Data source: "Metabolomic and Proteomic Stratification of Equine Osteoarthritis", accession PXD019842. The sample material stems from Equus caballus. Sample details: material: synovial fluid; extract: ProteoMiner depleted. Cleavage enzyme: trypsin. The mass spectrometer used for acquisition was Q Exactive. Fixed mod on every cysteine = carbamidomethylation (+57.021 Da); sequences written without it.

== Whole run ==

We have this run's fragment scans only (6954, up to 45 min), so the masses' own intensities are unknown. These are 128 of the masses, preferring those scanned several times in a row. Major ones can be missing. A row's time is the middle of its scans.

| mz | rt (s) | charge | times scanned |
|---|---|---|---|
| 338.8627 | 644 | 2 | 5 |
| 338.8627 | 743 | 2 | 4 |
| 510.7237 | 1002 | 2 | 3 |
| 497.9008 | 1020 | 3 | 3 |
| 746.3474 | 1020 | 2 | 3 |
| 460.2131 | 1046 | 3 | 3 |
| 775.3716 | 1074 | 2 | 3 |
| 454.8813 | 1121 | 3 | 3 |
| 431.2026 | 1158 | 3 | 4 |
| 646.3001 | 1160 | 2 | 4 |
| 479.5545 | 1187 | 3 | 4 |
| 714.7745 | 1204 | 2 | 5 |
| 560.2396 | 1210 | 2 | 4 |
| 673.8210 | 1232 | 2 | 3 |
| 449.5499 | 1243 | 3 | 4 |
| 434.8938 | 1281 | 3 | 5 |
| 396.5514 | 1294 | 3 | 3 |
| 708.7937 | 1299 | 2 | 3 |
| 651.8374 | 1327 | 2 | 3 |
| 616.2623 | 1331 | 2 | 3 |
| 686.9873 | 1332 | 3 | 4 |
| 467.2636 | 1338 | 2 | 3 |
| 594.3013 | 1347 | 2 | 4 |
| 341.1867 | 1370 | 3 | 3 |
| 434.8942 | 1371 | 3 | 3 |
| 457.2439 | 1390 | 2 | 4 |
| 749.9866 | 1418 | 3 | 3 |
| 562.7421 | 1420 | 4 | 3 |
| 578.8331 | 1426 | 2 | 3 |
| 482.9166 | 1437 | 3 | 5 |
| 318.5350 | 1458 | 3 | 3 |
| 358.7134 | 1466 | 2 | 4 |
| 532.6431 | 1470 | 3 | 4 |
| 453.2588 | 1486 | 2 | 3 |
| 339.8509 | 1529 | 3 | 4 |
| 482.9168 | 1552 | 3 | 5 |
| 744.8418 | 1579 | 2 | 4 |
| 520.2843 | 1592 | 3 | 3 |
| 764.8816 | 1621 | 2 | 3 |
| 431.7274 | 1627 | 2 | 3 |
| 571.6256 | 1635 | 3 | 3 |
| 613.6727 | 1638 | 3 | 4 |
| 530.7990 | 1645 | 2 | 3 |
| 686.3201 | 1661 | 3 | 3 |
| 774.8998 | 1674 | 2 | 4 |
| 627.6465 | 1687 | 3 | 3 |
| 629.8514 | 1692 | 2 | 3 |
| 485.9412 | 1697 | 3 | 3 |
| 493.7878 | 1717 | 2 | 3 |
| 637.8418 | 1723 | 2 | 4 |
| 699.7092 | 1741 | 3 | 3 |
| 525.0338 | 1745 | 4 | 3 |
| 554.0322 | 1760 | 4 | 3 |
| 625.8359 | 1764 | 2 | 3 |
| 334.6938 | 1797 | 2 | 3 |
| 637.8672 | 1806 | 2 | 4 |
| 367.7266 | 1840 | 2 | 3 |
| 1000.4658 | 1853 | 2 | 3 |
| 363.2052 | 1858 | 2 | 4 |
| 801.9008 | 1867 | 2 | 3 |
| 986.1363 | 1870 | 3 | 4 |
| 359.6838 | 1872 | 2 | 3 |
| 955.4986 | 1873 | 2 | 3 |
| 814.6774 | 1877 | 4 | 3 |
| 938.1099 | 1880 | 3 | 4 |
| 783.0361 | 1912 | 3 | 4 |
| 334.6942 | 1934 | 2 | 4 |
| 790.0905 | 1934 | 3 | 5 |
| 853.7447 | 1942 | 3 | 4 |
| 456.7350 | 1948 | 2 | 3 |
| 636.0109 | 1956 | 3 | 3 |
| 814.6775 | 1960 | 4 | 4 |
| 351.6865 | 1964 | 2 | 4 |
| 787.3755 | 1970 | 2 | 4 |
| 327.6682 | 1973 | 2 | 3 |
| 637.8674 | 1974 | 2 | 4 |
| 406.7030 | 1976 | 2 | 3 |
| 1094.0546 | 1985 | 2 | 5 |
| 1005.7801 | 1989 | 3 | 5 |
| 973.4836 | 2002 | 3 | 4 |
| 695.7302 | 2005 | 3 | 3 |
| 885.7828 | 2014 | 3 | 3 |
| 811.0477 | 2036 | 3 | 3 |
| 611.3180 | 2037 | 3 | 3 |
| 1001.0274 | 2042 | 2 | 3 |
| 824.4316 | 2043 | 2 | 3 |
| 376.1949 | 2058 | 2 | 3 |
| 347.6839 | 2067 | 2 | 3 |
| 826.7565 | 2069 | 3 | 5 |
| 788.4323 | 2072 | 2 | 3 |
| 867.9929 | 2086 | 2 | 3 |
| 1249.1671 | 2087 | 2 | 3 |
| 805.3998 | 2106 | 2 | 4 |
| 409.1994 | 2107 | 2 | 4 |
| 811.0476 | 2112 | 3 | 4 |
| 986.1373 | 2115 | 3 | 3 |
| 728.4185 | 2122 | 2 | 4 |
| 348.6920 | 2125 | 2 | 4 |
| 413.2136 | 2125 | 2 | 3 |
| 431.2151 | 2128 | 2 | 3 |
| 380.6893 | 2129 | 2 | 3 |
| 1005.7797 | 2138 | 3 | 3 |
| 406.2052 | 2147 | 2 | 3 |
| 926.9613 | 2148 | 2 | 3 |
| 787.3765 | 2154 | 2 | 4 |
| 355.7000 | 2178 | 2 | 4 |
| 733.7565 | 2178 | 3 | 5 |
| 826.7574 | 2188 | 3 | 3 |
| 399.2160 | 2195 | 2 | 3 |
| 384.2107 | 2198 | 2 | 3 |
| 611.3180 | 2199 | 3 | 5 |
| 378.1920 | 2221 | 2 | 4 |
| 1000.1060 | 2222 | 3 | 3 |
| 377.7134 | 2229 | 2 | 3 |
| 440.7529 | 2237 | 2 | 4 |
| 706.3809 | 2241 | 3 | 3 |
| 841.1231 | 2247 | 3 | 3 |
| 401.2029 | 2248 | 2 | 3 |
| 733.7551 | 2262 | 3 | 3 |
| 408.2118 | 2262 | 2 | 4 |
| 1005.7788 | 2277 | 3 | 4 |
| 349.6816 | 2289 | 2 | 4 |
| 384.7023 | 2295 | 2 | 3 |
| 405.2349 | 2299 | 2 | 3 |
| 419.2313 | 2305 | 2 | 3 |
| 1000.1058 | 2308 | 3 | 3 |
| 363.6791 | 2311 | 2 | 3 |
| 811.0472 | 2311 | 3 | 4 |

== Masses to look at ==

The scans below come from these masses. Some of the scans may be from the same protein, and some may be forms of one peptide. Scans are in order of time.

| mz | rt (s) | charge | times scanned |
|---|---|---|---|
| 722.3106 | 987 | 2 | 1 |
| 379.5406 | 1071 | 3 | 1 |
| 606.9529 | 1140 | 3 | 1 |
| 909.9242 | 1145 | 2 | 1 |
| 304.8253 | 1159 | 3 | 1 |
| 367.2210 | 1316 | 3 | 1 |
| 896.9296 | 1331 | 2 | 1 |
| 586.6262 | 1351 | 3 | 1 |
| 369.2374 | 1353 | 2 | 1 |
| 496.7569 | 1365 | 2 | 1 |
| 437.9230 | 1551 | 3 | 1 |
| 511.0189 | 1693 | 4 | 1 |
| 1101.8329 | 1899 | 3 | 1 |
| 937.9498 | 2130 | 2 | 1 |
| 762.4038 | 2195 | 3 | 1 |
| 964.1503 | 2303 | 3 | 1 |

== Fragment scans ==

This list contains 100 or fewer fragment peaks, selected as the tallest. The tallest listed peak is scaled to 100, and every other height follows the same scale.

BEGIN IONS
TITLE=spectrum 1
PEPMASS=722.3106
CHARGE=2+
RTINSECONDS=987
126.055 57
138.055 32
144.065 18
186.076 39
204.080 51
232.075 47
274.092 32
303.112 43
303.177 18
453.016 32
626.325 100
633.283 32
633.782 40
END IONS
Identified fragments: 303.177 y2, 626.325 y5, 232.075 b2, 303.112 b3, 633.283 y11-H2O(2+), 633.782 y11-NH3(2+), 204.080 a2
Call: CAAEQEEPPEQR, good
From: PITH domain containing 1 (PITHD1, F6SZD6)

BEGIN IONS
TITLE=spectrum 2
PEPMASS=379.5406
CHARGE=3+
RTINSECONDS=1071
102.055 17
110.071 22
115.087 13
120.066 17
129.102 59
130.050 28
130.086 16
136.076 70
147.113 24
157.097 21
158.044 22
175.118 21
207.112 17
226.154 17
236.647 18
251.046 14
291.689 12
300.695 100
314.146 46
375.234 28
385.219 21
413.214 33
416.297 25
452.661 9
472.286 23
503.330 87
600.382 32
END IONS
Identified fragments: 175.118 y1, 416.297 y3, 503.330 y4, 600.382 y5, 300.695 y5(2+), 291.689 y5-H2O(2+), 136.076 Imm-Y
Call: TGYGSAPSKLR, good
From: Ras GTPase-activating protein 1 (RASA1, A0A5F5Q1M2)

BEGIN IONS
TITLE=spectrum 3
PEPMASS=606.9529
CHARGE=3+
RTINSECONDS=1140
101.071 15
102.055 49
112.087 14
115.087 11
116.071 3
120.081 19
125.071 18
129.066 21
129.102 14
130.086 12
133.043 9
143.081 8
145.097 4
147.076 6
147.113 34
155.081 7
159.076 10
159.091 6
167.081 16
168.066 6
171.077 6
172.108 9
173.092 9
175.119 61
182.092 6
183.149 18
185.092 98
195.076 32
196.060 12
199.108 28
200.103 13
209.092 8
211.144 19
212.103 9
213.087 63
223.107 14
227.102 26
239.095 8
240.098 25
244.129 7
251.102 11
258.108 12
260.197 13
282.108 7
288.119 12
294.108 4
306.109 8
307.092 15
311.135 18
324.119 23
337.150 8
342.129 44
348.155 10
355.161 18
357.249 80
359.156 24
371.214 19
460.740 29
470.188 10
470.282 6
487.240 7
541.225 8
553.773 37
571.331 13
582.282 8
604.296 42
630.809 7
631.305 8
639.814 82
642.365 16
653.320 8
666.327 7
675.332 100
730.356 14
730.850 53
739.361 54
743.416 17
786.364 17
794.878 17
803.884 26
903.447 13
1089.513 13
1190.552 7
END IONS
Identified fragments: 175.119 y1, 460.740 y8(2+), 553.773 y10(2+), 604.296 y11(2+), 639.814 y12(2+), 675.332 y13(2+), 739.361 y14(2+), 803.884 y15(2+), 213.087 b2, 342.129 b3, 470.188 b4, 541.225 b5, 371.214 y3-NH3, 470.282 y4-NH3, 571.331 y5-NH3, 642.365 y6-NH3, 743.416 y7-NH3, 903.447 y8-NH3, 1089.513 y10-NH3, 1190.552 y11-NH3, 630.809 y12-H2O(2+), 631.305 y12-NH3(2+), 666.327 y13-H2O(2+), 730.356 y14-H2O(2+), 730.850 y14-NH3(2+), 794.878 y15-H2O(2+), 195.076 b2-H2O, 324.119 b3-H2O, 185.092 a2, 115.087 int AA-CO, 143.081 int AA, 145.097 int AT-CO, 155.081 int AT-H2O, 159.076 int TG, 172.108 int QA-CO, 173.092 int AT, 199.108 int PE-CO, 200.103 int QA, 209.092 int PE-H2O, 227.102 int PE, 240.098 int EQ-H2O, 244.129 int AAT, 258.108 int EQ, 288.119 int TGE, 337.150 int PEQ-H2O, 355.161 int PEQ, 359.156 int ATGE, 101.071 Imm-Q, 102.055 Imm-E, 112.087 Imm-R-NH3, 133.043 Imm-C(cam)
Call: DPEQAATGECTATVGRR, firm
From: Thiol proteinase inhibitor (KNG1, A0A5F5PUE2)

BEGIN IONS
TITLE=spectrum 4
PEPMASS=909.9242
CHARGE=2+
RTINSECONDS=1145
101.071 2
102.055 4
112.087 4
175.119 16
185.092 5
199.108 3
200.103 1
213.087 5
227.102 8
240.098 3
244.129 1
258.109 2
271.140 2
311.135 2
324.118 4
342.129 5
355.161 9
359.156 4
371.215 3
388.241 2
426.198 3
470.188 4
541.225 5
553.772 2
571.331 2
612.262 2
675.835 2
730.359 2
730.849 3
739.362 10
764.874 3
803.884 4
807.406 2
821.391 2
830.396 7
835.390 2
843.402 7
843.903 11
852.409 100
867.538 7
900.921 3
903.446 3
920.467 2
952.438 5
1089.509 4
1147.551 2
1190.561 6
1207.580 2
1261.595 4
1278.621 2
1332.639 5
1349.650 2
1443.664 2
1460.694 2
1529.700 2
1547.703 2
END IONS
The same neutral mass as scan 3, at another charge and at about the same time. The peaks in common include scan 3's b2, b3, b4, b5, y1, y10(2+), y14(2+) and y15(2+).
Identified fragments: 175.119 y1, 388.241 y3, 920.467 y8, 553.772 y10(2+), 1207.580 y11, 1278.621 y12, 1349.650 y13, 739.362 y14(2+), 803.884 y15(2+), 852.409 y16(2+), 213.087 b2, 342.129 b3, 470.188 b4, 541.225 b5, 612.262 b6, 371.215 y3-NH3, 571.331 y5-NH3, 903.446 y8-NH3, 1089.509 y10-NH3, 1190.561 y11-NH3, 1261.595 y12-NH3, 1332.639 y13-NH3, 1460.694 y14-NH3, 730.359 y14-H2O(2+), 730.849 y14-NH3(2+), 843.402 y16-H2O(2+), 843.903 y16-NH3(2+), 324.118 b3-H2O, 185.092 a2, 900.921 precursor-H2O(2+), 199.108 int PE-CO, 200.103 int QA, 227.102 int PE, 240.098 int EQ-H2O, 244.129 int AAT, 258.109 int EQ, 271.140 int QAA, 355.161 int PEQ, 359.156 int ATGE, 426.198 int PEQA, 101.071 Imm-Q, 102.055 Imm-E, 112.087 Imm-R-NH3
Call: DPEQAATGECTATVGRR, firm
From: Thiol proteinase inhibitor (KNG1, A0A5F5PUE2)

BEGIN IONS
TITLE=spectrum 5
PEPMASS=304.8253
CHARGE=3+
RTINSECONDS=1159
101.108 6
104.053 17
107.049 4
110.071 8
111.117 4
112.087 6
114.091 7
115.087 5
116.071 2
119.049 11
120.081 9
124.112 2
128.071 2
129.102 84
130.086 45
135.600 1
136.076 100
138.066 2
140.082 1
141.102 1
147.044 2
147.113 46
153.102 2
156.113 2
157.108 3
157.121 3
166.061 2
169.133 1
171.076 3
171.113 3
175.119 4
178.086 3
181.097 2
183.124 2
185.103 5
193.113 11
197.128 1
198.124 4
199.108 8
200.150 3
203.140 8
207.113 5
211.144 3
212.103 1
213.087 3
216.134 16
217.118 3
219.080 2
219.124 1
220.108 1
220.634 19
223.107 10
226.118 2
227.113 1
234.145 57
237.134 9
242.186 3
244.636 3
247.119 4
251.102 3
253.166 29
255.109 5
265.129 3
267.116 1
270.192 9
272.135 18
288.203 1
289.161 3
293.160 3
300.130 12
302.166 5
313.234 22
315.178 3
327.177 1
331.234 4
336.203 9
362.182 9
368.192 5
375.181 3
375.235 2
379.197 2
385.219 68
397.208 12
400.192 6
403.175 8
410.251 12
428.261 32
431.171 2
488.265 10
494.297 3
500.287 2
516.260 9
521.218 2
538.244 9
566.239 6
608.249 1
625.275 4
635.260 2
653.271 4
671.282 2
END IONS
Identified fragments: 147.113 y1, 397.208 y3, 199.108 y3(2+), 671.282 y5, 400.192 y6(2+), 242.186 b2, 516.260 b4, 315.178 b5(2+), 129.102 y1-H2O, 130.086 y1-NH3, 379.197 y3-H2O, 653.271 y5-H2O, 488.265 a4, 101.108 Imm-K
Call: LKNCIDK with a sodium ion in place of a proton (+21.982 Da) (unlocalised), good
From: Major allergen I polypeptide chain 1-like (A0A9L0TNE5)

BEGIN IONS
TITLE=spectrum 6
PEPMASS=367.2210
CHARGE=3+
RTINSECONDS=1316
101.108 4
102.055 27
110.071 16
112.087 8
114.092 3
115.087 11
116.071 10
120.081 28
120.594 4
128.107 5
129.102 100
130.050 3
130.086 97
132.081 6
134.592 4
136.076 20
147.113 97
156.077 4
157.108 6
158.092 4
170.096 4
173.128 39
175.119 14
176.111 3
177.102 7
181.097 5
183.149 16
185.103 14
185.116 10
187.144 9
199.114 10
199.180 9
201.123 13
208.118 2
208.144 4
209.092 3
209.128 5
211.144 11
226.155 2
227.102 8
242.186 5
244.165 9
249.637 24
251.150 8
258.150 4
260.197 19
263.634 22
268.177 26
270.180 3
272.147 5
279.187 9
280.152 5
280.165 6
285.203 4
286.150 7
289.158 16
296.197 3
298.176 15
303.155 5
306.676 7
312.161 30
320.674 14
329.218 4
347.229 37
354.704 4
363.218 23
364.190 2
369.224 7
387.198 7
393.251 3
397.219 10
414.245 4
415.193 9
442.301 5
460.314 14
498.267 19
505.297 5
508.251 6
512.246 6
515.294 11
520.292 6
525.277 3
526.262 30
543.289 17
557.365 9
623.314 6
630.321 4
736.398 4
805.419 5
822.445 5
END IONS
Identified fragments: 147.113 y1, 260.197 y2, 347.229 y3, 460.314 y4, 557.365 y5, 279.187 y5(2+), 285.203 b2, 414.245 b3, 543.289 b4, 272.147 b4(2+), 320.674 b5(2+), 129.102 y1-H2O, 130.086 y1-NH3, 242.186 y2-H2O, 329.218 y3-H2O, 442.301 y4-H2O, 270.180 y5-H2O(2+), 268.177 b2-NH3, 134.592 b2-NH3(2+), 397.219 b3-NH3, 199.114 b3-NH3(2+), 525.277 b4-H2O, 526.262 b4-NH3, 263.634 b4-NH3(2+), 623.314 b5-NH3, 312.161 b5-NH3(2+), 736.398 b6-NH3, 822.445 b7-H2O, 101.108 a1, 515.294 a4, 173.128 int LS-CO, 183.149 int PL-CO, 201.123 int LS, 209.092 int EP-H2O, 211.144 int PL, 227.102 int EP, 280.165 int PLS-H2O, 286.150 int RE, 298.176 int PLS, 415.193 int REE, 512.246 int REEP, 102.055 Imm-E, 112.087 Imm-R-NH3
Call: KREEPLSLK, good

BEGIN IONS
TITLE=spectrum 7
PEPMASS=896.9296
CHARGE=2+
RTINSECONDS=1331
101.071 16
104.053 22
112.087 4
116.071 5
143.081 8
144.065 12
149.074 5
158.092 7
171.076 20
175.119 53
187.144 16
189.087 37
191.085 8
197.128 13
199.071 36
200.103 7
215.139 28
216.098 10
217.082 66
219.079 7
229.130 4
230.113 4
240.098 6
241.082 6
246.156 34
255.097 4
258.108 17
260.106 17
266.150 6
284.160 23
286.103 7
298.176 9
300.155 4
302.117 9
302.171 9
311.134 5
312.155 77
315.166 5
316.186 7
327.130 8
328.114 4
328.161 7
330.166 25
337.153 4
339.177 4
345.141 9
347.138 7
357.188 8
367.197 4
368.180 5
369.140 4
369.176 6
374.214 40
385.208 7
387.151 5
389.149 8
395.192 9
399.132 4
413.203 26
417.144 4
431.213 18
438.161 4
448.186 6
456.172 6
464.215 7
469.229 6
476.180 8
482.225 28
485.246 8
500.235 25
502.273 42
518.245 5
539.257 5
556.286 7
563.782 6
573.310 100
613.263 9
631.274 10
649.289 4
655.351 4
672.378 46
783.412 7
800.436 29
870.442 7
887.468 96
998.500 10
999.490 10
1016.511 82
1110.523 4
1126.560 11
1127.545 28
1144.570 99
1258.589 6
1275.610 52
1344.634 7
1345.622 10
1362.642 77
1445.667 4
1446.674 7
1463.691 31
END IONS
Identified fragments: 175.119 y1, 246.156 y2, 374.214 y3, 502.273 y4, 573.310 y5, 672.378 y6, 800.436 y7, 887.468 y8, 1016.511 y9, 1144.570 y10, 1275.610 y11, 1362.642 y12, 1463.691 y13, 217.082 b2, 330.166 b3, 431.213 b4, 518.245 b5, 649.289 b6, 158.092 y1-NH3, 229.130 y2-NH3, 357.188 y3-NH3, 485.246 y4-NH3, 556.286 y5-NH3, 655.351 y6-NH3, 783.412 y7-NH3, 870.442 y8-NH3, 998.500 y9-H2O, 999.490 y9-NH3, 1126.560 y10-H2O, 1127.545 y10-NH3, 563.782 y10-H2O(2+), 1258.589 y11-NH3, 1344.634 y12-H2O, 1345.622 y12-NH3, 1445.667 y13-H2O, 1446.674 y13-NH3, 199.071 b2-H2O, 312.155 b3-H2O, 413.203 b4-H2O, 500.235 b5-H2O, 631.274 b6-H2O, 189.087 a2, 302.171 a3, 187.144 int TL-CO, 191.085 int SM-CO, 197.128 int TL-H2O, 200.103 int AQ, 215.139 int TL, 216.098 int SQ, 219.079 int SM, 230.113 int QE-CO, 240.098 int QE-H2O, 258.108 int QE, 260.106 int MQ, 298.176 int TLT-H2O, 315.166 int SQV, 316.186 int TLT, 327.130 int QES-H2O, 328.161 int AQQ, 345.141 int QES, 347.138 int SMQ, 389.149 int MQE, 448.186 int TSMQ, 476.180 int SMQE, 101.071 Imm-Q, 104.053 Imm-M, 112.087 Imm-R-NH3
Call: DTLTSMQESQVAQQAR, firm
From: Apolipoprotein C-III (APOC3, P0DN28)

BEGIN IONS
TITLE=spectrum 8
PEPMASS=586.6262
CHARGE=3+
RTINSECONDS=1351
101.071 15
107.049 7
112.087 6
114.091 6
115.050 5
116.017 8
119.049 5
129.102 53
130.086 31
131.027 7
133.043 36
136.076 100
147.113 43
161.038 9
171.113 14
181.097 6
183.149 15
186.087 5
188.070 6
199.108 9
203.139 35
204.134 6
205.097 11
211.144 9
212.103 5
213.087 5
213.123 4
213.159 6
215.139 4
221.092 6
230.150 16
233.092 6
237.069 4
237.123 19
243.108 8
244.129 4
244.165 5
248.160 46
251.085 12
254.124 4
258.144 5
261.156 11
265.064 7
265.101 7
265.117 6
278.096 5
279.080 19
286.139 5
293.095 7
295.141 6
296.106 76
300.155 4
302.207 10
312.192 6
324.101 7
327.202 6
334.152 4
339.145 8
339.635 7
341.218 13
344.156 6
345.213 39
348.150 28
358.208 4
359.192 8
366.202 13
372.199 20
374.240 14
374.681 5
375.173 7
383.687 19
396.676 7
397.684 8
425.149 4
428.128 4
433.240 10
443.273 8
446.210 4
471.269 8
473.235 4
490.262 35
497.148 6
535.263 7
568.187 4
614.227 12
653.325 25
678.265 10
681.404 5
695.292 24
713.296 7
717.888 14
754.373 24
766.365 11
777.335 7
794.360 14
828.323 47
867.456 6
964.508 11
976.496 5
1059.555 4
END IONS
Identified fragments: 147.113 y1, 248.160 y2, 433.240 y4, 490.262 y5, 653.325 y6, 754.373 y7, 867.456 y8, 964.508 y9, 717.888 y13(2+), 324.101 b2, 425.149 b3, 695.292 b5, 348.150 b5(2+), 794.360 b6, 397.684 b6(2+), 446.210 b7(2+), 129.102 y1-H2O, 130.086 y1-NH3, 230.150 y2-H2O, 358.208 y3-H2O, 359.192 y3-NH3, 473.235 y5-NH3, 237.123 y5-NH3(2+), 678.265 b5-NH3, 339.145 b5-H2O(2+), 339.635 b5-NH3(2+), 777.335 b6-NH3, 133.043 a1, 296.106 a2, 766.365 a6, 115.050 int GG, 183.149 int PL-CO, 186.087 int GQ, 211.144 int PL, 215.139 int LT, 221.092 int YG, 243.108 int GGQ, 265.117 int YT, 312.192 int PLT, 344.156 int GGQT, 372.199 int TNR, 471.269 int TNRV, 535.263 int YTNR, 101.071 Imm-Q, 112.087 Imm-R-NH3, 136.076 Imm-Y
Call: CYTNRVPLTYGGQTK, firm
From: Joining chain of multimeric IgA and IgM (A0A9L0RV55)

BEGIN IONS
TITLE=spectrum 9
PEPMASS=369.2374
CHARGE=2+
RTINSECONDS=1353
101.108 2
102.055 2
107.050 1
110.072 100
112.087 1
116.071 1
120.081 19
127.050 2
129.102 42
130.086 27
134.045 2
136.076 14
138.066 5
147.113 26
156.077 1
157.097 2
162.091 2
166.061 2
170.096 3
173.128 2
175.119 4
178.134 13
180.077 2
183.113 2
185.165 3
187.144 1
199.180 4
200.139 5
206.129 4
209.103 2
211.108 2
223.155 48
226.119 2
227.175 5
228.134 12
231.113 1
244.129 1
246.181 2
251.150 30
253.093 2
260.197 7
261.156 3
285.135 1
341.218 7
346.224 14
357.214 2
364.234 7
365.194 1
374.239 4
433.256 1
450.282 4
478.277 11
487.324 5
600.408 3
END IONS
Identified fragments: 147.113 y1, 261.156 y3, 374.239 y4, 487.324 y5, 600.408 y6, 251.150 b2, 364.234 b3, 129.102 y1-H2O, 130.086 y1-NH3, 244.129 y3-NH3, 357.214 y4-NH3, 346.224 b3-H2O, 223.155 a2, 199.180 int LL-CO, 227.175 int LL, 228.134 int LGG, 341.218 int LLGG, 101.108 Imm-K, 110.072 Imm-H
Call: HLLLGGK, firm
From: Methyl-CpG binding domain protein 3 like 1 (LOC100063843, F6SB83)

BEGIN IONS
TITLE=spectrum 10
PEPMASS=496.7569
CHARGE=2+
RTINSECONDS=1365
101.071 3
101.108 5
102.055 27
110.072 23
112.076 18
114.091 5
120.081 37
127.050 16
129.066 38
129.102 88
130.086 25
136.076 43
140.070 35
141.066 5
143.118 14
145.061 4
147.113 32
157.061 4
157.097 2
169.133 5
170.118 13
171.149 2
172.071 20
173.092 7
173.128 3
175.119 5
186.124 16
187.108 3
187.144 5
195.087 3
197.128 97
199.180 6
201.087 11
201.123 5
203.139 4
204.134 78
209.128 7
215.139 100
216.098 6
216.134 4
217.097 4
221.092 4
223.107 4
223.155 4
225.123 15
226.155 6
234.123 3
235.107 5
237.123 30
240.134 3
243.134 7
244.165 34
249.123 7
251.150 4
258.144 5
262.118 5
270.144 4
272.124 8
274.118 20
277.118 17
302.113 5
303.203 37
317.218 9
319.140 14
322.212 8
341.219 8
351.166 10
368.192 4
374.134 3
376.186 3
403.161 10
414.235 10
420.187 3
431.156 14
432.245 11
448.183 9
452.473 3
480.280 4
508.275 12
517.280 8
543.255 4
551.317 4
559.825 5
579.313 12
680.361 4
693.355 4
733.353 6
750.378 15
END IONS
Identified fragments: 147.113 y1, 204.134 y2, 303.203 y3, 432.245 y4, 579.313 y5, 693.355 y6, 750.378 y7, 243.134 b2, 129.102 y1-H2O, 130.086 y1-NH3, 186.124 y2-H2O, 187.108 y2-NH3, 414.235 y4-H2O, 733.353 y7-NH3, 225.123 b2-H2O, 543.255 b5-H2O, 102.055 a1, 215.139 a2, 319.140 int GNF, 376.186 int FEV, 448.183 int GNFE, 101.108 Imm-K, 120.081 Imm-F
Call: EIGNFEVGK, firm
From: Guanine deaminase (GDA, A0A9L0RZV4)

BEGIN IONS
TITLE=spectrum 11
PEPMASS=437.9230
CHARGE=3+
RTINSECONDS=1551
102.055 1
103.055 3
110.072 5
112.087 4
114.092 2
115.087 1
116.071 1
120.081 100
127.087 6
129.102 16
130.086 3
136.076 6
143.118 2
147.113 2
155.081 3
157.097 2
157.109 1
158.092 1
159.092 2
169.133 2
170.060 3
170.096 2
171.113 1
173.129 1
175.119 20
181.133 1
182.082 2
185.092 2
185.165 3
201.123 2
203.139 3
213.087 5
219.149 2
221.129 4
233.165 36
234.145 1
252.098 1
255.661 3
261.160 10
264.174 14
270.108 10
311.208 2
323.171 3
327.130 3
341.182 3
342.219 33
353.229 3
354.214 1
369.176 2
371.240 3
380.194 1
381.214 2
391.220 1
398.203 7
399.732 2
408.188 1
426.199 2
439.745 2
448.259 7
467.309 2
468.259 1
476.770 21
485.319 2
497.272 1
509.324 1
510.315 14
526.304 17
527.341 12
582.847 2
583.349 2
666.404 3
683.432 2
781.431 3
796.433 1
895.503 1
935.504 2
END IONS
Identified fragments: nothing assigned
Call: no peptide assigned

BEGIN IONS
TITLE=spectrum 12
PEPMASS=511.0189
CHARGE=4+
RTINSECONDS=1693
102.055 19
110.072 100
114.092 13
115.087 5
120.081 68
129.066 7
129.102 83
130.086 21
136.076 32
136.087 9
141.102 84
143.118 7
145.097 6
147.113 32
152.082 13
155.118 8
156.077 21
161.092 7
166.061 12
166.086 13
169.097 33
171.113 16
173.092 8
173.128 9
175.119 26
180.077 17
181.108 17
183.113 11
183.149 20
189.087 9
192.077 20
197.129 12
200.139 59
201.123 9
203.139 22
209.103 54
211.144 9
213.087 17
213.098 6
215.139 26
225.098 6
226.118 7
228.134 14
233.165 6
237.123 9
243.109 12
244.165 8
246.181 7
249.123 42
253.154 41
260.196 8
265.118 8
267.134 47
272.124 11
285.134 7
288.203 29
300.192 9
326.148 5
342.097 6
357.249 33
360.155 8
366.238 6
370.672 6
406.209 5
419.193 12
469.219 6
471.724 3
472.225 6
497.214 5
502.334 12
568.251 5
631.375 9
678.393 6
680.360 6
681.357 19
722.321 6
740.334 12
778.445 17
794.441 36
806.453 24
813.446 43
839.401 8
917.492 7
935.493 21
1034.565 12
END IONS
Identified fragments: 147.113 y1, 246.181 y2, 678.393 y5, 806.453 y7, 935.493 y8, 1034.565 y9, 169.097 b2, 129.102 y1-H2O, 130.086 y1-NH3, 917.492 y8-H2O, 680.360 y13-NH3(2+), 141.102 a2, 360.155 int PDF, 497.214 int PDFH, 568.251 int PDFHA, 102.055 Imm-E, 110.072 Imm-H, 120.081 Imm-F
Call: PAPDFHATAVVEGAFREVK, good
From: Peroxiredoxin-2 (PRDX2, F7BFT1)

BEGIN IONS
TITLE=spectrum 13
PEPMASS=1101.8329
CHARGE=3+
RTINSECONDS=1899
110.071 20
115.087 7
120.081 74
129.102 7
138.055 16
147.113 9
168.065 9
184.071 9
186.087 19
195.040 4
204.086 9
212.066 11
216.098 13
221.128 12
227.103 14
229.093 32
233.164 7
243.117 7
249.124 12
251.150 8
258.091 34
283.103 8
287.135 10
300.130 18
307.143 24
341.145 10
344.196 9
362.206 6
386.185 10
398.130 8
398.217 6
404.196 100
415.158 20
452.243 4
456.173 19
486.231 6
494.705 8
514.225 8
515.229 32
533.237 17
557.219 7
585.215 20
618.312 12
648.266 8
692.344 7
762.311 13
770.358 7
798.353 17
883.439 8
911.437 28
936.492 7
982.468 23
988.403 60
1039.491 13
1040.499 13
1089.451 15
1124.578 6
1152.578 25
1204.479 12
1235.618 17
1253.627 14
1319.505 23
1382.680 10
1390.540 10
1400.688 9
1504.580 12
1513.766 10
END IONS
Identified fragments: 147.113 y1, 307.143 y2, 404.196 y3, 533.237 y4, 648.266 y5, 762.311 y6, 988.403 y8, 494.705 y8(2+), 1089.451 y9, 1204.479 y10, 1319.505 y11, 1390.540 y12, 1504.580 y13, 229.093 b2, 300.130 b3, 415.158 b4, 514.225 b5, 798.353 b7, 911.437 b8, 982.468 b9, 1039.491 b10, 1152.578 b11, 1253.627 b12, 1400.688 b13, 1513.766 b14, 129.102 y1-H2O, 386.185 y3-H2O, 515.229 y4-H2O, 212.066 b2-NH3, 283.103 b3-NH3, 398.130 b4-NH3, 1235.618 b12-H2O, 618.312 b12-H2O(2+), 1382.680 b13-H2O, 692.344 b13-NH3(2+), 486.231 a5, 770.358 a7, 883.439 a8, 1124.578 a11, 186.087 int NA, 216.098 int TN, 221.128 int TF-CO, 227.103 int PE, 249.124 int TF, 251.150 int HL, 258.091 int PC, 287.135 int TNA, 341.145 int PEN, 344.196 int LTF-H2O, 362.206 int LTF, 398.217 int FHL, 456.173 int PEND, 585.215 int PENDE, 110.071 Imm-H, 120.081 Imm-F, 1040.499 b10+i
Call: NNADVFHLAGLTFLTNANADDTPENDEPCK, firm
From: Complement C5 (C5, A0A9L0RMF3)

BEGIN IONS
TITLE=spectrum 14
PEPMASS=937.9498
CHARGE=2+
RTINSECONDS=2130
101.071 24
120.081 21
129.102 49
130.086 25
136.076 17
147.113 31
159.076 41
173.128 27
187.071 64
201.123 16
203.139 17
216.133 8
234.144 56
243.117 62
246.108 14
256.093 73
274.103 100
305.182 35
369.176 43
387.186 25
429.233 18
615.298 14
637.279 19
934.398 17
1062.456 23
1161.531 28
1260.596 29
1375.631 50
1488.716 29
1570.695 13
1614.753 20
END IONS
Identified fragments: nothing assigned
Call: unidentified

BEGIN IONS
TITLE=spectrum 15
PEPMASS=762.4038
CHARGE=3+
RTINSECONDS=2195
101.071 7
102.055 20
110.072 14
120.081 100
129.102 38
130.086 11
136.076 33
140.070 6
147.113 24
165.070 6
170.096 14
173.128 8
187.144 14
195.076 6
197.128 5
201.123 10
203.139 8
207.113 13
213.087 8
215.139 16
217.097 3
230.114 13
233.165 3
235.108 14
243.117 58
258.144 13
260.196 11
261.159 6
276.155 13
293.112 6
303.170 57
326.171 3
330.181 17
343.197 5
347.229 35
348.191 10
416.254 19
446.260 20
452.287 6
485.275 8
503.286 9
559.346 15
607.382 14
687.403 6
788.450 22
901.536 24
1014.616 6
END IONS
Identified fragments: 147.113 y1, 276.155 y2, 446.260 y4, 559.346 y5, 687.403 y6, 788.450 y7, 901.536 y8, 1014.616 y9, 235.108 b2, 348.191 b3, 129.102 y1-H2O, 130.086 y1-NH3, 258.144 y2-H2O, 217.097 b2-H2O, 330.181 b3-H2O, 207.113 a2, 173.128 int SI-CO, 187.144 int TI-CO, 197.128 int TI-H2O, 201.123 int SI, 215.139 int TI, 230.114 int TQ, 293.112 int YE, 343.197 int LTQ, 101.071 Imm-Q, 102.055 Imm-E, 120.081 Imm-F, 136.076 Imm-Y
Call: FSISSNYELETILTQLGIEK, firm
From: Serpin family A member 3 (SERPINA3, F6ZLR1)

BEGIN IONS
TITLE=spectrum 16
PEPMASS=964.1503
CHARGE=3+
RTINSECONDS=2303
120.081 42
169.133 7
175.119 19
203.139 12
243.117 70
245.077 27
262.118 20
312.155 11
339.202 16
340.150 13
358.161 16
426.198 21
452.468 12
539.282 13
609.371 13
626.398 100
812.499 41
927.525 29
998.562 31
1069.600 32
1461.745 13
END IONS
Identified fragments: 175.119 y1, 626.398 y5, 812.499 y7, 927.525 y8, 998.562 y9, 1069.600 y10, 1461.745 y13, 245.077 b2, 358.161 b3, 609.371 y5-NH3, 340.150 b3-H2O, 262.118 int FN, 312.155 int DPV, 339.202 int PLQ, 426.198 int PVDN, 539.282 int PVDNI, 120.081 Imm-F
Call: EDLATFDPVDNIVFNMAADSVPLQLR, good
From: Apolipoprotein M (APOM, A0A9L0SLS8)

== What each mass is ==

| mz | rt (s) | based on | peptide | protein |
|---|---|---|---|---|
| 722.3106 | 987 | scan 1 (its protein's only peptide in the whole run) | CAAEQEEPPEQR | PITHD1 (rests on one peptide) |
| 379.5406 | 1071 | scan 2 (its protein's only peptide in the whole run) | TGYGSAPSKLR | RASA1 (rests on one peptide) |
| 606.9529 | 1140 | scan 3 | DPEQAATGECTATVGRR | KNG1 |
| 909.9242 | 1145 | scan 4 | DPEQAATGECTATVGRR | KNG1 |
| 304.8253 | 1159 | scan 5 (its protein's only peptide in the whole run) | LKNCIDK with a sodium ion in place of a proton (+21.982 Da); the site is not settled | Major allergen I polypeptide chain 1-like (A0A9L0TNE5) (rests on one peptide) |
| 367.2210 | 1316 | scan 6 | KREEPLSLK | - |
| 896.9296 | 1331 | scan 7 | DTLTSMQESQVAQQAR | APOC3 |
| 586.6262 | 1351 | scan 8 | CYTNRVPLTYGGQTK | Joining chain of multimeric IgA and IgM (A0A9L0RV55) |
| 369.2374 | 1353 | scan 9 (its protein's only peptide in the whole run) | HLLLGGK | Methyl-CpG binding domain protein 3 like 1 (F6SB83) (rests on one peptide) |
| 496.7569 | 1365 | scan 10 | EIGNFEVGK | GDA |
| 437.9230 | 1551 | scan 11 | unknown | - |
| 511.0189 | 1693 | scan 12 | PAPDFHATAVVEGAFREVK | PRDX2 |
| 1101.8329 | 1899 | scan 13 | NNADVFHLAGLTFLTNANADDTPENDEPCK | Complement C5 (A0A9L0RMF3) |
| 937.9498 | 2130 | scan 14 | unknown | - |
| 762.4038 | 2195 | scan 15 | FSISSNYELETILTQLGIEK | SERPINA3 |
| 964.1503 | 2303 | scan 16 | EDLATFDPVDNIVFNMAADSVPLQLR | APOM |